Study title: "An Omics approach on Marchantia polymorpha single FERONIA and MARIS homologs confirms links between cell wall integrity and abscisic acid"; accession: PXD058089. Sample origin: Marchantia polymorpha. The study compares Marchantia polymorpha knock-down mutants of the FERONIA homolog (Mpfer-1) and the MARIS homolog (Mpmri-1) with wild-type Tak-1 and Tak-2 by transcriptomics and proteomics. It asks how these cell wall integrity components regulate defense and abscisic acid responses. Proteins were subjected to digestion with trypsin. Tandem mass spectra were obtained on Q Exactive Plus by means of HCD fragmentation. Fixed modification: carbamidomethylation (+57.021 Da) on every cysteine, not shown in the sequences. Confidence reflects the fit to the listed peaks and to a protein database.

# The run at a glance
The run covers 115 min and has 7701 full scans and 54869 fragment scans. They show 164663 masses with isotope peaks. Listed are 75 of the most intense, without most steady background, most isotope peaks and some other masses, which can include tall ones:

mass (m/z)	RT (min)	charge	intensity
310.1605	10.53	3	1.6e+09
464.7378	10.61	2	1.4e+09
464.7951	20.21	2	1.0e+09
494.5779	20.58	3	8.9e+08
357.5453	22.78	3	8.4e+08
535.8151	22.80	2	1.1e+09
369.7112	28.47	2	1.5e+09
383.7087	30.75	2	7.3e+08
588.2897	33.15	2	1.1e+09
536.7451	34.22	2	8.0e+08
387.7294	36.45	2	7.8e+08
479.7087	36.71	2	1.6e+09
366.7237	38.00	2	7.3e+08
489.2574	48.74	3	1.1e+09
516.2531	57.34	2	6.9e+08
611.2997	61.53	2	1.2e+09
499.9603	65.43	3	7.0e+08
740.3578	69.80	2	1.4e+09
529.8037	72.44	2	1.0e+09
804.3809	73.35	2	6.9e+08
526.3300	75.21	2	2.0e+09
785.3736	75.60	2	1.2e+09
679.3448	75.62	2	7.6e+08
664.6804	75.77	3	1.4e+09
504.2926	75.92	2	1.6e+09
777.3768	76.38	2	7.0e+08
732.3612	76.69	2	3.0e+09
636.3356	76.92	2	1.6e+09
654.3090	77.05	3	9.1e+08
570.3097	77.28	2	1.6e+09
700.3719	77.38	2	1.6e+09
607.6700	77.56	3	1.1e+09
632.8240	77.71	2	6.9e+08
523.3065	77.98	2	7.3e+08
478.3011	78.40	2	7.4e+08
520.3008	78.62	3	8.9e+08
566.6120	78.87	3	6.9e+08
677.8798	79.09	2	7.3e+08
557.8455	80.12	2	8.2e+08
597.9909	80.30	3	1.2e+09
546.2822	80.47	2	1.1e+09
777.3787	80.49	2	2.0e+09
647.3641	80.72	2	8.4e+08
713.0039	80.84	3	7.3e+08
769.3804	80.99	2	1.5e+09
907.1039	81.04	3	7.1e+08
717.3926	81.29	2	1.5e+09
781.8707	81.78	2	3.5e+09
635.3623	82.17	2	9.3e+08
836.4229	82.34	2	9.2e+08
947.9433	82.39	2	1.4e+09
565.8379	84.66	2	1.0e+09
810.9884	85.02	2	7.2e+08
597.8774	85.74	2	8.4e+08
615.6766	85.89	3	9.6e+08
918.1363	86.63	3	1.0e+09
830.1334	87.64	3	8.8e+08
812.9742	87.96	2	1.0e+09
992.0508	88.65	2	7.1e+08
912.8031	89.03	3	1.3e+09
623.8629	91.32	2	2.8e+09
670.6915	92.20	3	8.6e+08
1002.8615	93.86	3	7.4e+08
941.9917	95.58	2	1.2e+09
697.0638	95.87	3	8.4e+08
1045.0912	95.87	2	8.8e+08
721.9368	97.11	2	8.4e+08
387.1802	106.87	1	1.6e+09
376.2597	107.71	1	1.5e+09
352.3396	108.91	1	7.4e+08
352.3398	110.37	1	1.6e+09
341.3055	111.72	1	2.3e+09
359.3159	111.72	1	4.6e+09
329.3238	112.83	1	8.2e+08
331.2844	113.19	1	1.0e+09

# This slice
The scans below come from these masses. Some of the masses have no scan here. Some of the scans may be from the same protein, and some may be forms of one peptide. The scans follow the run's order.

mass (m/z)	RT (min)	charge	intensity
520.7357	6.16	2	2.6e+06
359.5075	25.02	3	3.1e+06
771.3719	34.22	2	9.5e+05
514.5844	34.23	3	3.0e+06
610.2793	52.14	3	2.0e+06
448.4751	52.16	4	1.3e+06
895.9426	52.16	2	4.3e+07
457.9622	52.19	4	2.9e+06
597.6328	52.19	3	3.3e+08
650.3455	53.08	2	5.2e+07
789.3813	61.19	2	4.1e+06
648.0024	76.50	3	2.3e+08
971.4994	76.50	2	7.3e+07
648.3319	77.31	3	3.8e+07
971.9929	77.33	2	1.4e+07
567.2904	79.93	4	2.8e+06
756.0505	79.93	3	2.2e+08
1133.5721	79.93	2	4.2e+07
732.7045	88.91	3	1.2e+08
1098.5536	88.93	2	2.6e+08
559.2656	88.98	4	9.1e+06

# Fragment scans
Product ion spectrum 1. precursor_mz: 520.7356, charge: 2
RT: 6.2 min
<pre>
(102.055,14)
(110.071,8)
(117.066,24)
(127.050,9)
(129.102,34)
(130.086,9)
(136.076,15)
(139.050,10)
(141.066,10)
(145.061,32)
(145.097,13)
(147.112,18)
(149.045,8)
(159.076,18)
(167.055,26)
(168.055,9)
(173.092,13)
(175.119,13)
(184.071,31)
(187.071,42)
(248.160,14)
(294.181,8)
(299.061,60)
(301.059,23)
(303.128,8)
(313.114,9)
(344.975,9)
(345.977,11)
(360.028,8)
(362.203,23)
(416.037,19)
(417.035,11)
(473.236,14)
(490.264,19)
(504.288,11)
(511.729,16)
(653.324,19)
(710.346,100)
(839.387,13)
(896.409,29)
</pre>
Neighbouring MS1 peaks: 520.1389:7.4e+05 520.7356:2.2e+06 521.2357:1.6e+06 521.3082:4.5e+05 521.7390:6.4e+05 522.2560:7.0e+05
Best match: GSGEGYQNTK (99%)
Explained peaks: y6+ at 710.346, int. GE at 187.071, y1-H2O+ at 129.102, b2+ at 145.061, b3-H2O+ at 184.071, y8+ at 896.409, a2+ at 117.066, y3+ at 362.203, y5+ at 653.324, y4+ at 490.264, y1+ at 147.112, int. GE-CO at 159.076, precursor-H2O++ at 511.729, imm(Y) at 136.076, y4-NH3+ at 473.236, imm(E) at 102.055, y2+ at 248.160, y7+ at 839.387, y1-NH3+ at 130.086, b2-H2O+ at 127.050, b4-H2O+ at 313.114

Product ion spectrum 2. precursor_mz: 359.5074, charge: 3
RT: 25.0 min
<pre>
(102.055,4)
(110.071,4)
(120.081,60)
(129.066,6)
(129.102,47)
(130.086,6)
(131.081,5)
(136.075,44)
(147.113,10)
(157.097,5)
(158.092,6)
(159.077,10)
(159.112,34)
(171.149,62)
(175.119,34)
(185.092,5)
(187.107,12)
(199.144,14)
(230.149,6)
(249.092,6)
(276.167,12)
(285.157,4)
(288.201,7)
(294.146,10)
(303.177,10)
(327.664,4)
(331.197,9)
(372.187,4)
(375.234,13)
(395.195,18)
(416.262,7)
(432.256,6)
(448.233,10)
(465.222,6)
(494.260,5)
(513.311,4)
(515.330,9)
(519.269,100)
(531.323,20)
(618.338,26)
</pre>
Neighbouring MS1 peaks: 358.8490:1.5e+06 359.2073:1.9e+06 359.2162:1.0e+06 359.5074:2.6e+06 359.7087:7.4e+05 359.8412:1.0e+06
Best match: FKAGDYTM(ox)K (99%)
Explained peaks: imm(F) at 120.081, y1-H2O+ at 129.102, imm(Y) at 136.075, y3+ at 395.195, b2+ at 276.167, y1+ at 147.113, y2+ at 294.146, y3-CH4SO+ at 331.197, y1-NH3+ at 130.086, y8++ at 465.222, y2-CH4SO+ at 230.149, y4-CH4SO+ at 494.260, int. KAGD at 372.187

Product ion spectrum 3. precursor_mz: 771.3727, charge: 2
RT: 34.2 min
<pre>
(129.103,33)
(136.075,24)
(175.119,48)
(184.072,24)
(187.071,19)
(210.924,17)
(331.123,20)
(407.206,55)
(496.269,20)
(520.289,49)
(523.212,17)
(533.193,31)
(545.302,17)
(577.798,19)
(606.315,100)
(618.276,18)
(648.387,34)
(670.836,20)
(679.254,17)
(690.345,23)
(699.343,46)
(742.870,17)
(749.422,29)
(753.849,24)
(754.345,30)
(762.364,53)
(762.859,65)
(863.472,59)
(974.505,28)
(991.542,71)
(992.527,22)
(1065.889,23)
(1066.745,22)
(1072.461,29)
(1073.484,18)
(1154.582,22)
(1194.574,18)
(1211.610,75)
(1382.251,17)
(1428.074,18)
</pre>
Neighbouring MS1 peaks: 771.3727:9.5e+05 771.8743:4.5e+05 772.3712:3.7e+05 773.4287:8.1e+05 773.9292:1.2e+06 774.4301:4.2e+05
Against scan 1, this peptide measures about 501.27 Da heavier. Moved by the same mass: scan 1's y1+ to 648.387 (y5+ here), y2+ to 749.422 (y6+ here), y3+ to 863.472 (y7+ here), y4+ to 991.542 (y8+ here), y5+ to 1154.582 (y9+ here).
Best match: GSGEGYQNTKLMTR (99%)
Explained peaks: y10++ at 606.315, y10+ at 1211.610, y8+ at 991.542, precursor-NH3++ at 762.859, y7+ at 863.472, y3+ at 407.206, precursor-H2O++ at 762.364, y4+ at 520.289, y1+ at 175.119, y12++ at 699.343, y5+ at 648.387, b6-H2O+ at 533.193, y6+ at 749.422, y8-NH3+ at 974.505, imm(Y) at 136.075, b3-H2O+ at 184.072, y12-H2O++ at 690.345, y9+ at 1154.582, y11++ at 670.836, b4+ at 331.123, y8++ at 496.269, int. GE at 187.071, y9++ at 577.798, y10-NH3+ at 1194.574, y13++ at 742.870

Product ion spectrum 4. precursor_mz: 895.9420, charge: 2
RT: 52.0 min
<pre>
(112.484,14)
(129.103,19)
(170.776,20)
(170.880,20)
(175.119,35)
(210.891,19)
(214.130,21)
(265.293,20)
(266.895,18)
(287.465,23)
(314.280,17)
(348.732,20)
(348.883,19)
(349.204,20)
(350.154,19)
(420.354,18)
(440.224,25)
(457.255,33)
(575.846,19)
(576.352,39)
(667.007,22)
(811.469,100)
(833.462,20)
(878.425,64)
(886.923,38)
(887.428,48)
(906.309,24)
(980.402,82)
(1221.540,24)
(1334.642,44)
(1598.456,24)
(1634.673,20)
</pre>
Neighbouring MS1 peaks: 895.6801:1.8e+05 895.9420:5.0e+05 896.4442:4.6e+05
Best match: GRGGSTGYEDAVALPAGGR (90%)
Explained peaks: y9+ at 811.469, b10+ at 980.402, precursor-NH3++ at 887.428, b14+ at 1334.642, precursor-H2O++ at 886.923, y1+ at 175.119, y5+ at 457.255, y5-NH3+ at 440.224, b13+ at 1221.540, b2+ at 214.130

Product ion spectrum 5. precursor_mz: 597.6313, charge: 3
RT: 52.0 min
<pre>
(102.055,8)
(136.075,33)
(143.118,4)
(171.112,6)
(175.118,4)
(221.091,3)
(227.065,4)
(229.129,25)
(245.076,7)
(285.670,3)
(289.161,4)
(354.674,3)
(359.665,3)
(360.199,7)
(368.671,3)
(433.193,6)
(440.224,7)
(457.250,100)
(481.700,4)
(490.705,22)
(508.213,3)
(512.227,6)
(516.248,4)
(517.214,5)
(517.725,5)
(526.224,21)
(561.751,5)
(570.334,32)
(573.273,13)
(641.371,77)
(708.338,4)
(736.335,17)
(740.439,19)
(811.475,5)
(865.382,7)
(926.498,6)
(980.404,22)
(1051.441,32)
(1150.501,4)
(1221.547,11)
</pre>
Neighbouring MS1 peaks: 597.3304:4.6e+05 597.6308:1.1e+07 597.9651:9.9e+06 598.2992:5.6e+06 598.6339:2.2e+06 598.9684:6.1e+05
Same neutral mass as scan 4, in a different charge state and at about the same time. The peaks in common include scan 4's b10+, b13+, y1+, y5+ and y9+.
Best match: GRGGSTGYEDAVALPAGGR (99%)
Explained peaks: y5+ at 457.250, y7+ at 641.371, imm(Y) at 136.075, b11+ at 1051.441, y6+ at 570.334, y5++ at 229.129, b10+ at 980.404, b10++ at 490.705, b11++ at 526.224, y8+ at 740.439, b8+ at 736.335, b7+ at 573.273, b13+ at 1221.547, imm(E) at 102.055, y5-NH3+ at 440.224, int. ED at 245.076, y4+ at 360.199, b9+ at 865.382, int. AV at 171.112, y10+ at 926.498, b9++ at 433.193, b11-H2O++ at 517.214, y9+ at 811.475, b6+ at 516.248, y1+ at 175.118, a8+ at 708.338, b12+ at 1150.501, b10-H2O++ at 481.700, y3+ at 289.161, int. AV-CO at 143.118, int. ED-H2O at 227.065, y6++ at 285.670, b8-H2O++ at 359.665, int. GY at 221.091, b8++ at 368.671

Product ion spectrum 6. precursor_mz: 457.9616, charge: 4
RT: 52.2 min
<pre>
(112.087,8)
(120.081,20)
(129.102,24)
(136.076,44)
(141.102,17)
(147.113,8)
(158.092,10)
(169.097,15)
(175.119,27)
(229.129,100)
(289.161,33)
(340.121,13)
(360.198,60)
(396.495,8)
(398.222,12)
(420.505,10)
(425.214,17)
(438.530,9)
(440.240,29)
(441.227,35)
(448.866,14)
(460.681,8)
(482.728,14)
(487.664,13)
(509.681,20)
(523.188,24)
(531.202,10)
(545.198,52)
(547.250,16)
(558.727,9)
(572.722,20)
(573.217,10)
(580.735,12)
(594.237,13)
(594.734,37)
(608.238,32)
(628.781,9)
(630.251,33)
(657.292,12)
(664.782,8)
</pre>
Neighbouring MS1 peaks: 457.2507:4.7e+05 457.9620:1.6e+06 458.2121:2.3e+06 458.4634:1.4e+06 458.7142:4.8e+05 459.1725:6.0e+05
Against scan 5, the neutral mass is about 37.95 Da heavier. The peaks in common include that scan's y1+, y3+, y4+ and y5++. Moved by the same mass, divided by the ion's charge: that scan's b10++ to 509.681, b11++ to 545.198.
Best match: GRGGSTGYEDAVALPAGGR with a calcium ion in place of two protons (+37.947 Da) (unlocalised) (90%)
Explained peaks: y5++ at 229.129, y4+ at 360.198, b11++ at 545.198, imm(Y) at 136.076, b12++ at 594.734, b13++ at 630.251, y3+ at 289.161, y1+ at 175.119, b10++ at 509.681, int. PA-CO at 141.102, y11++ at 547.250, int. PA at 169.097, y10++ at 482.728, y13++ at 657.292, y1-NH3+ at 158.092, y12++ at 628.781, imm(R-NH3) at 112.087

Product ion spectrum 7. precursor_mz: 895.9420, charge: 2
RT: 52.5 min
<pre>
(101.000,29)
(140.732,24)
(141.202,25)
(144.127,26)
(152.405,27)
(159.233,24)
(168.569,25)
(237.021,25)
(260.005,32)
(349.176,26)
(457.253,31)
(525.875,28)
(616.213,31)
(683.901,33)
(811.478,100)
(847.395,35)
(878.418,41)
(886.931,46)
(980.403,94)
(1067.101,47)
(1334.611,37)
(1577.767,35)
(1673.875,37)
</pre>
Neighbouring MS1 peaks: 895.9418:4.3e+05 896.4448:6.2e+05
The same precursor as scan 4. Shared peaks include that scan's b10+, y5+ and y9+.
Best match: GRGGSTGYEDAVALPAGGR (60%)
Explained peaks: y9+ at 811.478, b10+ at 980.403, precursor-H2O++ at 886.931, b14+ at 1334.611, y17+ at 1577.767, y5+ at 457.253

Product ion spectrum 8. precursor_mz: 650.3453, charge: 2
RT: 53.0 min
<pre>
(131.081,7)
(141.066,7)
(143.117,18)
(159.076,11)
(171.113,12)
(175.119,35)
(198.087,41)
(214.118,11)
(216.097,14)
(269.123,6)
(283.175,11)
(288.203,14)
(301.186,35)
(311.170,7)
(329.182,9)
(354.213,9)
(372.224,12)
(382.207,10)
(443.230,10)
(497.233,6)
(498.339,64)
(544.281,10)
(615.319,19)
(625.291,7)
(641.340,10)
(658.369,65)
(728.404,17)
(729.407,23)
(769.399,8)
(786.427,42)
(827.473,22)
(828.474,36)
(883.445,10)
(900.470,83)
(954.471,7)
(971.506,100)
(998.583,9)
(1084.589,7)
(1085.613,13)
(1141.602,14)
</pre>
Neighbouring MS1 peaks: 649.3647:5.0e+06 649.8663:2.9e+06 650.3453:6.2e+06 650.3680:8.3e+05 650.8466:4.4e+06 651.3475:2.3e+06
Best match: GTGLANQCPIIR (99%)
Explained peaks: y8+ at 971.506, y7+ at 900.470, y5+ at 658.369, y4+ at 498.339, y6+ at 786.427, b3-H2O+ at 198.087, y1+ at 175.119, a4+ at 301.186, int. GL-CO at 143.117, y2+ at 288.203, b3+ at 216.097, y10+ at 1141.602, int. GL at 171.113, b2+ at 159.076, b5-H2O+ at 382.207, precursor-H2O++ at 641.340, y7-NH3+ at 883.445, b4+ at 329.182, y6-NH3+ at 769.399, y9+ at 1084.589, b4-H2O+ at 311.170, a2+ at 131.081, y8-NH3+ at 954.471, b2-H2O+ at 141.066, b7-NH3+ at 625.291, b6-NH3+ at 497.233
Another precursor seems to contribute: VNSGIVIATGPGGR, 2+, precursor 649.36. Ions: b2+ at 214.118, y6+ at 544.281, y7+ at 615.319, y8+ at 728.404, y9+ at 827.473

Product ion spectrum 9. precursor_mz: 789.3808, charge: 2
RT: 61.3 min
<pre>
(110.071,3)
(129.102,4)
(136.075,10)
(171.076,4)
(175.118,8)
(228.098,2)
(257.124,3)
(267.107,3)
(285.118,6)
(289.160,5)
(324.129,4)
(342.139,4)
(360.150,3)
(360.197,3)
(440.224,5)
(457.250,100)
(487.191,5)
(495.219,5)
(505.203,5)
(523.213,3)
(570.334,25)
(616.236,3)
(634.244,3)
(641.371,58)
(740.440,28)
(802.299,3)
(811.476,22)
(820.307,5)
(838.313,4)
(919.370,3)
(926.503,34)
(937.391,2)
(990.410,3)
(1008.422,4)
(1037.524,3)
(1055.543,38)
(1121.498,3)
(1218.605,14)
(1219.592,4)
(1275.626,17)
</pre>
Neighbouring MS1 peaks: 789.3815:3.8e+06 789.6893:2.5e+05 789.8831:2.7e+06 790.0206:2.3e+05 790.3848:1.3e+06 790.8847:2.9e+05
Relative to scan 4, the neutral mass is about 213.12 Da lighter. Recurring here: that scan's y1+, y5+ and y9+. Shifted by that mass: scan 4's b13+ to 1008.422 (b11+ here), b14+ to 1121.498 (b12+ here).
Best match: GGSTGYEDAVALPAGGR (99%)
Explained peaks: y5+ at 457.250, y7+ at 641.371, y11+ at 1055.543, y10+ at 926.503, y8+ at 740.440, y6+ at 570.334, y9+ at 811.476, y13+ at 1275.626, y12+ at 1218.605, imm(Y) at 136.075, y1+ at 175.118, b4-H2O+ at 285.118, y5-NH3+ at 440.224, b6-H2O+ at 505.203, a6+ at 495.219, b9-H2O+ at 820.307, y3+ at 289.160, b5-H2O+ at 342.139, b11+ at 1008.422, b9+ at 838.313, b5+ at 360.150, b10-H2O+ at 919.370, b11-H2O+ at 990.410, y4+ at 360.197, b6+ at 523.213, b12+ at 1121.498, b7-H2O+ at 634.244, b10+ at 937.391

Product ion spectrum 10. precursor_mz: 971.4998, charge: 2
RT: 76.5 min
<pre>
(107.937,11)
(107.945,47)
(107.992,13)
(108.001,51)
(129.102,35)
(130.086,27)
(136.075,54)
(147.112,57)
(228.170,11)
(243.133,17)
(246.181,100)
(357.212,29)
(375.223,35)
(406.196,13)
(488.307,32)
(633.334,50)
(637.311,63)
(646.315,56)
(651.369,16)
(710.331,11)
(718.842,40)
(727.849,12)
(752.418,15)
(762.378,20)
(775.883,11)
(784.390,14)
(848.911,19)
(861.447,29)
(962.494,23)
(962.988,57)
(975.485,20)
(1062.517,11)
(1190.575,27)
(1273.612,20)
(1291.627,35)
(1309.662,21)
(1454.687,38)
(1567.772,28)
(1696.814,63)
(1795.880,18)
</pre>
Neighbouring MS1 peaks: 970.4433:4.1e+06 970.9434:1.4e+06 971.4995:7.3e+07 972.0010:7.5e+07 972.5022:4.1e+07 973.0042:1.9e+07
Best match: RLTFDEVNSQTYLEVK (99%)
Explained peaks: y2+ at 246.181, b14+ at 1696.814, b11-H2O++ at 637.311, y1+ at 147.112, precursor-NH3++ at 962.988, b11++ at 646.315, imm(Y) at 136.075, b5+ at 633.334, b12-H2O++ at 718.842, b12+ at 1454.687, b11+ at 1291.627, y3+ at 375.223, y1-H2O+ at 129.102, y4+ at 488.307, y3-H2O+ at 357.212, b7+ at 861.447, b13+ at 1567.772, b10+ at 1190.575, y1-NH3+ at 130.086, precursor-H2O++ at 962.494, y11+ at 1309.662, b6+ at 762.378, b8+ at 975.485, b11-H2O+ at 1273.612, b14++ at 848.911, b15+ at 1795.880, int. LE at 243.133, y5+ at 651.369, y6+ at 752.418, b13++ at 784.390, int. YLE at 406.196, b12++ at 727.849, b9+ at 1062.517, b13-NH3++ at 775.883, y2-H2O+ at 228.170

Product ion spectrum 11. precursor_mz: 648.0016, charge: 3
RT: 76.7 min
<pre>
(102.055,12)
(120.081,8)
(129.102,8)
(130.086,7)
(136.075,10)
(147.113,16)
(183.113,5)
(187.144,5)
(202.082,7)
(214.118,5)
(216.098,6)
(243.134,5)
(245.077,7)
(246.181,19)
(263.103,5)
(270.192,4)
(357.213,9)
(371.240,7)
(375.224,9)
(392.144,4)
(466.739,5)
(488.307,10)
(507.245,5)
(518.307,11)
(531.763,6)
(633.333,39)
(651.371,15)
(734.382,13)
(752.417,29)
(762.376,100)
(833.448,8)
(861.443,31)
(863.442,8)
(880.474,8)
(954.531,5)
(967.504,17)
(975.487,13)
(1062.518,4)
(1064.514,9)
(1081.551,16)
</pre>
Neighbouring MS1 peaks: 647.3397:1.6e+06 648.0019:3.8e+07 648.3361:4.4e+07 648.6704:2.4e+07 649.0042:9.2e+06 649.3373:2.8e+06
The same neutral mass as scan 10, in a different charge state and at about the same time. The peaks in common include scan 10's b8+, b9+, y1+, y2+, y3+, y4+, y5+ and y6+.
Best match: RLTFDEVNSQTYLEVK (99%)
Explained peaks: b6+ at 762.376, b5+ at 633.333, b7+ at 861.443, y6+ at 752.417, y2+ at 246.181, y8+ at 967.504, y1+ at 147.113, y9+ at 1081.551, y5+ at 651.371, a6+ at 734.382, b8+ at 975.487, imm(E) at 102.055, b4+ at 518.307, y4+ at 488.307, imm(Y) at 136.075, y3+ at 375.224, y3-H2O+ at 357.213, y9-NH3+ at 1064.514, imm(F) at 120.081, y7+ at 880.474, y1-H2O+ at 129.102, y7-NH3+ at 863.442, a7+ at 833.448, y1-NH3+ at 130.086, int. NS at 202.082, b3+ at 371.240, int. DE at 245.077, b9++ at 531.763, int. SQ at 216.098, int. LE at 243.134, int. TYLE at 507.245, int. VN at 214.118, int. FD at 263.103, b9+ at 1062.518, int. FDE at 392.144, b2+ at 270.192

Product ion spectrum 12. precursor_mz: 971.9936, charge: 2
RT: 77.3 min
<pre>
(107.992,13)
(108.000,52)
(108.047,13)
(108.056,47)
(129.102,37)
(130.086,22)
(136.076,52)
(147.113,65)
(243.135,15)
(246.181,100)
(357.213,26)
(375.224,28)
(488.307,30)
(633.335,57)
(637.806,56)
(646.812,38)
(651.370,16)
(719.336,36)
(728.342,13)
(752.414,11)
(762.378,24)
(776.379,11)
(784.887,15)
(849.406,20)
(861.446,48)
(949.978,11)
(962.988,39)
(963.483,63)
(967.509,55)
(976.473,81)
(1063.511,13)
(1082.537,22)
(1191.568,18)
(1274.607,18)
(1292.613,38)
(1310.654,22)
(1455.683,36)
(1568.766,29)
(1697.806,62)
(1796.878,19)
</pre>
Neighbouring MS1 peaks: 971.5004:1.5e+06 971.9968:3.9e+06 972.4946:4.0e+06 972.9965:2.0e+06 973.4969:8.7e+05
Against scan 10, the neutral mass is about 0.99 Da heavier. Shared peaks include scan 10's b6+, b7+, y1+, y2+, y3+, y4+, y5+ and y6+. Moved by the same mass, divided by the ion's charge: that scan's b8+ to 976.473, b9+ to 1063.511, b10+ to 1191.568, b11+ to 1292.613, b11++ to 646.812.
Best match: RLTFDEVN(deam)SQTYLEVK (99%)
Explained peaks: y2+ at 246.181, b8+ at 976.473, y1+ at 147.113, precursor-NH3++ at 963.483, b14+ at 1697.806, b5+ at 633.335, b11-H2O++ at 637.806, y8+ at 967.509, imm(Y) at 136.076, b7+ at 861.446, precursor-H2O++ at 962.988, b11++ at 646.812, b11+ at 1292.613, y1-H2O+ at 129.102, b12-H2O++ at 719.336, b12+ at 1455.683, y4+ at 488.307, b13+ at 1568.766, y3+ at 375.224, y3-H2O+ at 357.213, b6+ at 762.378, y11+ at 1310.654, y1-NH3+ at 130.086, y9+ at 1082.537, b14++ at 849.406, b15+ at 1796.878, b10+ at 1191.568, b11-H2O+ at 1274.607, y5+ at 651.370, b13++ at 784.887, int. LE at 243.135, b12++ at 728.342, b9+ at 1063.511, y6+ at 752.414, b13-NH3++ at 776.379

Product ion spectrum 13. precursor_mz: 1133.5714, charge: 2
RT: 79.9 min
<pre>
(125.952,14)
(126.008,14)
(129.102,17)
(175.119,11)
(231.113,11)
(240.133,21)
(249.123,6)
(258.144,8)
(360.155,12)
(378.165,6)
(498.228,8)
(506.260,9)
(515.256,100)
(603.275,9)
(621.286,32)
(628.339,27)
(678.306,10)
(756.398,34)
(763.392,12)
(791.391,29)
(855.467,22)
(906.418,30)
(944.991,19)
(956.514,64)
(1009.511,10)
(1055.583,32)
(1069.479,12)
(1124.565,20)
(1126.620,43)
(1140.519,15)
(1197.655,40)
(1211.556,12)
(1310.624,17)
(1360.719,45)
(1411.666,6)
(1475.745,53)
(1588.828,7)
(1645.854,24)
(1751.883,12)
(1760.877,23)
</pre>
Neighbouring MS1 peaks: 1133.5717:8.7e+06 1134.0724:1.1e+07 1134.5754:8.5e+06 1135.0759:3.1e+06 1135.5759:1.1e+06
Best match: FTEKDGIDYAAVTVQLPGGER (99%)
Explained peaks: y5+ at 515.256, y9+ at 956.514, y14+ at 1475.745, y13+ at 1360.719, y11+ at 1126.620, y12+ at 1197.655, y7+ at 756.398, y10+ at 1055.583, b5+ at 621.286, b8+ at 906.418, b7+ at 791.391, y6+ at 628.339, y16+ at 1645.854, y17+ at 1760.877, y8+ at 855.467, int. EK-H2O at 240.133, precursor-H2O++ at 1124.565, y18++ at 944.991, b12+ at 1310.624, b10+ at 1140.519, a7+ at 763.392, b11+ at 1211.556, b3-H2O+ at 360.155, b9+ at 1069.479, b16+ at 1751.883, y1+ at 175.119, b2-H2O+ at 231.113, y19++ at 1009.511, b6+ at 678.306, b4+ at 506.260, b5-H2O+ at 603.275, int. EK at 258.144, y5-NH3+ at 498.228, y15+ at 1588.828, b3+ at 378.165, b2+ at 249.123, b13+ at 1411.666

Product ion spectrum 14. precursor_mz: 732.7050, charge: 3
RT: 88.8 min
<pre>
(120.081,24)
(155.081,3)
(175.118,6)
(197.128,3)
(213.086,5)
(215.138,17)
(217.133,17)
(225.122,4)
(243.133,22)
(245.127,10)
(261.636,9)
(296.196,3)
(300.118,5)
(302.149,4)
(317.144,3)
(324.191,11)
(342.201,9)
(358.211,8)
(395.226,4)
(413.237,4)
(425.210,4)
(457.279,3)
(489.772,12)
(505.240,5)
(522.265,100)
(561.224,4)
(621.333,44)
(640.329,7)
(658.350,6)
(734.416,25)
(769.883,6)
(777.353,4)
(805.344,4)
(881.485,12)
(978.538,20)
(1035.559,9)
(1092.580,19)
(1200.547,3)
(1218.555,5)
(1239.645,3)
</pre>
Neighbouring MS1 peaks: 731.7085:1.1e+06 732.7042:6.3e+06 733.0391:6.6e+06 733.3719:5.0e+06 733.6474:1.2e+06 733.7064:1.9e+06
Best match: ELVASGTPDSFGGPFLVPSYR (99%)
Explained peaks: y4+ at 522.265, y5+ at 621.333, y6+ at 734.416, imm(F) at 120.081, b2+ at 243.133, y8+ at 978.538, y10+ at 1092.580, int. PF-CO at 217.133, a2+ at 215.138, y8++ at 489.772, y7+ at 881.485, b3-H2O+ at 324.191, int. PF at 245.127, y4++ at 261.636, b3+ at 342.201, y9+ at 1035.559, int. PFL at 358.211, b7-H2O+ at 640.329, y14++ at 769.883, y1+ at 175.118, int. PD at 213.086, b13+ at 1218.555, int. PDS at 300.118, y4-NH3+ at 505.240, b4-H2O+ at 395.226, b2-H2O+ at 225.122, y3+ at 425.210, int. GPF at 302.149, int. PDSFGG at 561.224, b4+ at 413.237, int. VP at 197.128, int. GP at 155.081, int. ASGT at 317.144, int. PFLV at 457.279, b13-H2O+ at 1200.547, y11+ at 1239.645

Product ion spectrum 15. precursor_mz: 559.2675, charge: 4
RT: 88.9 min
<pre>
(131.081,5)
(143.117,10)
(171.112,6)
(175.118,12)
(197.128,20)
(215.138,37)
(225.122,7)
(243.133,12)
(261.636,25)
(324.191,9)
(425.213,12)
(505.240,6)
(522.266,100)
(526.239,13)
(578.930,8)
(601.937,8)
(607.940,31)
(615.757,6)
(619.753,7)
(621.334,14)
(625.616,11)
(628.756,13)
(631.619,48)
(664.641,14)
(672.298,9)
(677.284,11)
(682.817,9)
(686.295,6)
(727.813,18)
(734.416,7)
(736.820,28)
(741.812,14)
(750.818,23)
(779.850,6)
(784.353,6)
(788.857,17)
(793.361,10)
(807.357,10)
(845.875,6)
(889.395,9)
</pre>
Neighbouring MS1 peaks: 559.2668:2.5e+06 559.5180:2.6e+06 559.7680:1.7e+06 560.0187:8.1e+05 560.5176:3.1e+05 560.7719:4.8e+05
Best match: ELVASGTPDSFGGPFLVPSYR, carrying a calcium ion in place of two protons (+37.947 Da) at an undetermined site (40%)
Explained peaks: y4+ at 522.266, a2+ at 215.138, y4++ at 261.636, int. VP at 197.128, y14++ at 788.857, y5+ at 621.334, b2+ at 243.133, y1+ at 175.118, y3+ at 425.213, int. VA-CO at 143.117, b3-H2O+ at 324.191, b2-H2O+ at 225.122, y6+ at 734.416, int. VA at 171.112, y4-NH3+ at 505.240, y14-H2O++ at 779.850

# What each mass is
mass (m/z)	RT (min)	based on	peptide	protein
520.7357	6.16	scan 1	GSGEGYQNTK	33 kDa subunit of oxygen evolving system of photosystem II (A0A176WD99)
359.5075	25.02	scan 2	FKAGDYTM(ox)K	33 kDa subunit of oxygen evolving system of photosystem II (A0A176WD99)
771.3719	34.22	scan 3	GSGEGYQNTKLMTR	33 kDa subunit of oxygen evolving system of photosystem II (A0A176WD99)
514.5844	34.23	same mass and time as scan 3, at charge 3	GSGEGYQNTKLMTR	33 kDa subunit of oxygen evolving system of photosystem II (A0A176WD99)
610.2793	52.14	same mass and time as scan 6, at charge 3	GRGGSTGYEDAVALPAGGR + a calcium ion in place of two protons (+37.947 Da) (site open)	33 kDa subunit of oxygen evolving system of photosystem II (A0A176WD99)
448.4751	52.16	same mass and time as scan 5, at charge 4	GRGGSTGYEDAVALPAGGR	33 kDa subunit of oxygen evolving system of photosystem II (A0A176WD99)
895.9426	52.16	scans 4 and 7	GRGGSTGYEDAVALPAGGR	33 kDa subunit of oxygen evolving system of photosystem II (A0A176WD99)
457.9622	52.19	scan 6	GRGGSTGYEDAVALPAGGR, carrying a calcium ion in place of two protons (+37.947 Da) at an undetermined site	33 kDa subunit of oxygen evolving system of photosystem II (A0A176WD99)
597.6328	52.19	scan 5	GRGGSTGYEDAVALPAGGR	33 kDa subunit of oxygen evolving system of photosystem II (A0A176WD99)
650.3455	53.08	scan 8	GTGLANQCPIIR	33 kDa subunit of oxygen evolving system of photosystem II (A0A176WD99)
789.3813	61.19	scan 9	GGSTGYEDAVALPAGGR	33 kDa subunit of oxygen evolving system of photosystem II (A0A176WD99)
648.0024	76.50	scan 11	RLTFDEVNSQTYLEVK	33 kDa subunit of oxygen evolving system of photosystem II (A0A176WD99)
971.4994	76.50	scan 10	RLTFDEVNSQTYLEVK	33 kDa subunit of oxygen evolving system of photosystem II (A0A176WD99)
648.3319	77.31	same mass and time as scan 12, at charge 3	RLTFDEVN(deam)SQTYLEVK	33 kDa subunit of oxygen evolving system of photosystem II (A0A176WD99)
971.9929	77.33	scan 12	RLTFDEVN(deam)SQTYLEVK	33 kDa subunit of oxygen evolving system of photosystem II (A0A176WD99)
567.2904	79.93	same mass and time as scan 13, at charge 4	FTEKDGIDYAAVTVQLPGGER	33 kDa subunit of oxygen evolving system of photosystem II (A0A176WD99)
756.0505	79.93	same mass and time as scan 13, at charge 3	FTEKDGIDYAAVTVQLPGGER	33 kDa subunit of oxygen evolving system of photosystem II (A0A176WD99)
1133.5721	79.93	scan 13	FTEKDGIDYAAVTVQLPGGER	33 kDa subunit of oxygen evolving system of photosystem II (A0A176WD99)
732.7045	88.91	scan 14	ELVASGTPDSFGGPFLVPSYR	33 kDa subunit of oxygen evolving system of photosystem II (A0A176WD99)
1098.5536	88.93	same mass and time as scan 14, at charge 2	ELVASGTPDSFGGPFLVPSYR	33 kDa subunit of oxygen evolving system of photosystem II (A0A176WD99)
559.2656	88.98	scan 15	ELVASGTPDSFGGPFLVPSYR, carrying a calcium ion in place of two protons (+37.947 Da) at an undetermined site (only a guess)	33 kDa subunit of oxygen evolving system of photosystem II (A0A176WD99), if the peptide is right

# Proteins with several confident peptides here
- Scans 1, 2, 3, 4, 5, 6, 8, 9, 10, 11, 12, 13 and 14: 9 peptides of 33 kDa subunit of oxygen evolving system of photosystem II (AXG93_4295s1910, A0A176WD99). These scans cover residues 88-115, 123-131, 150-163, 185-205, 214-234 and 243-261 of its 329 residues. Scans 7 and 15 may belong here too.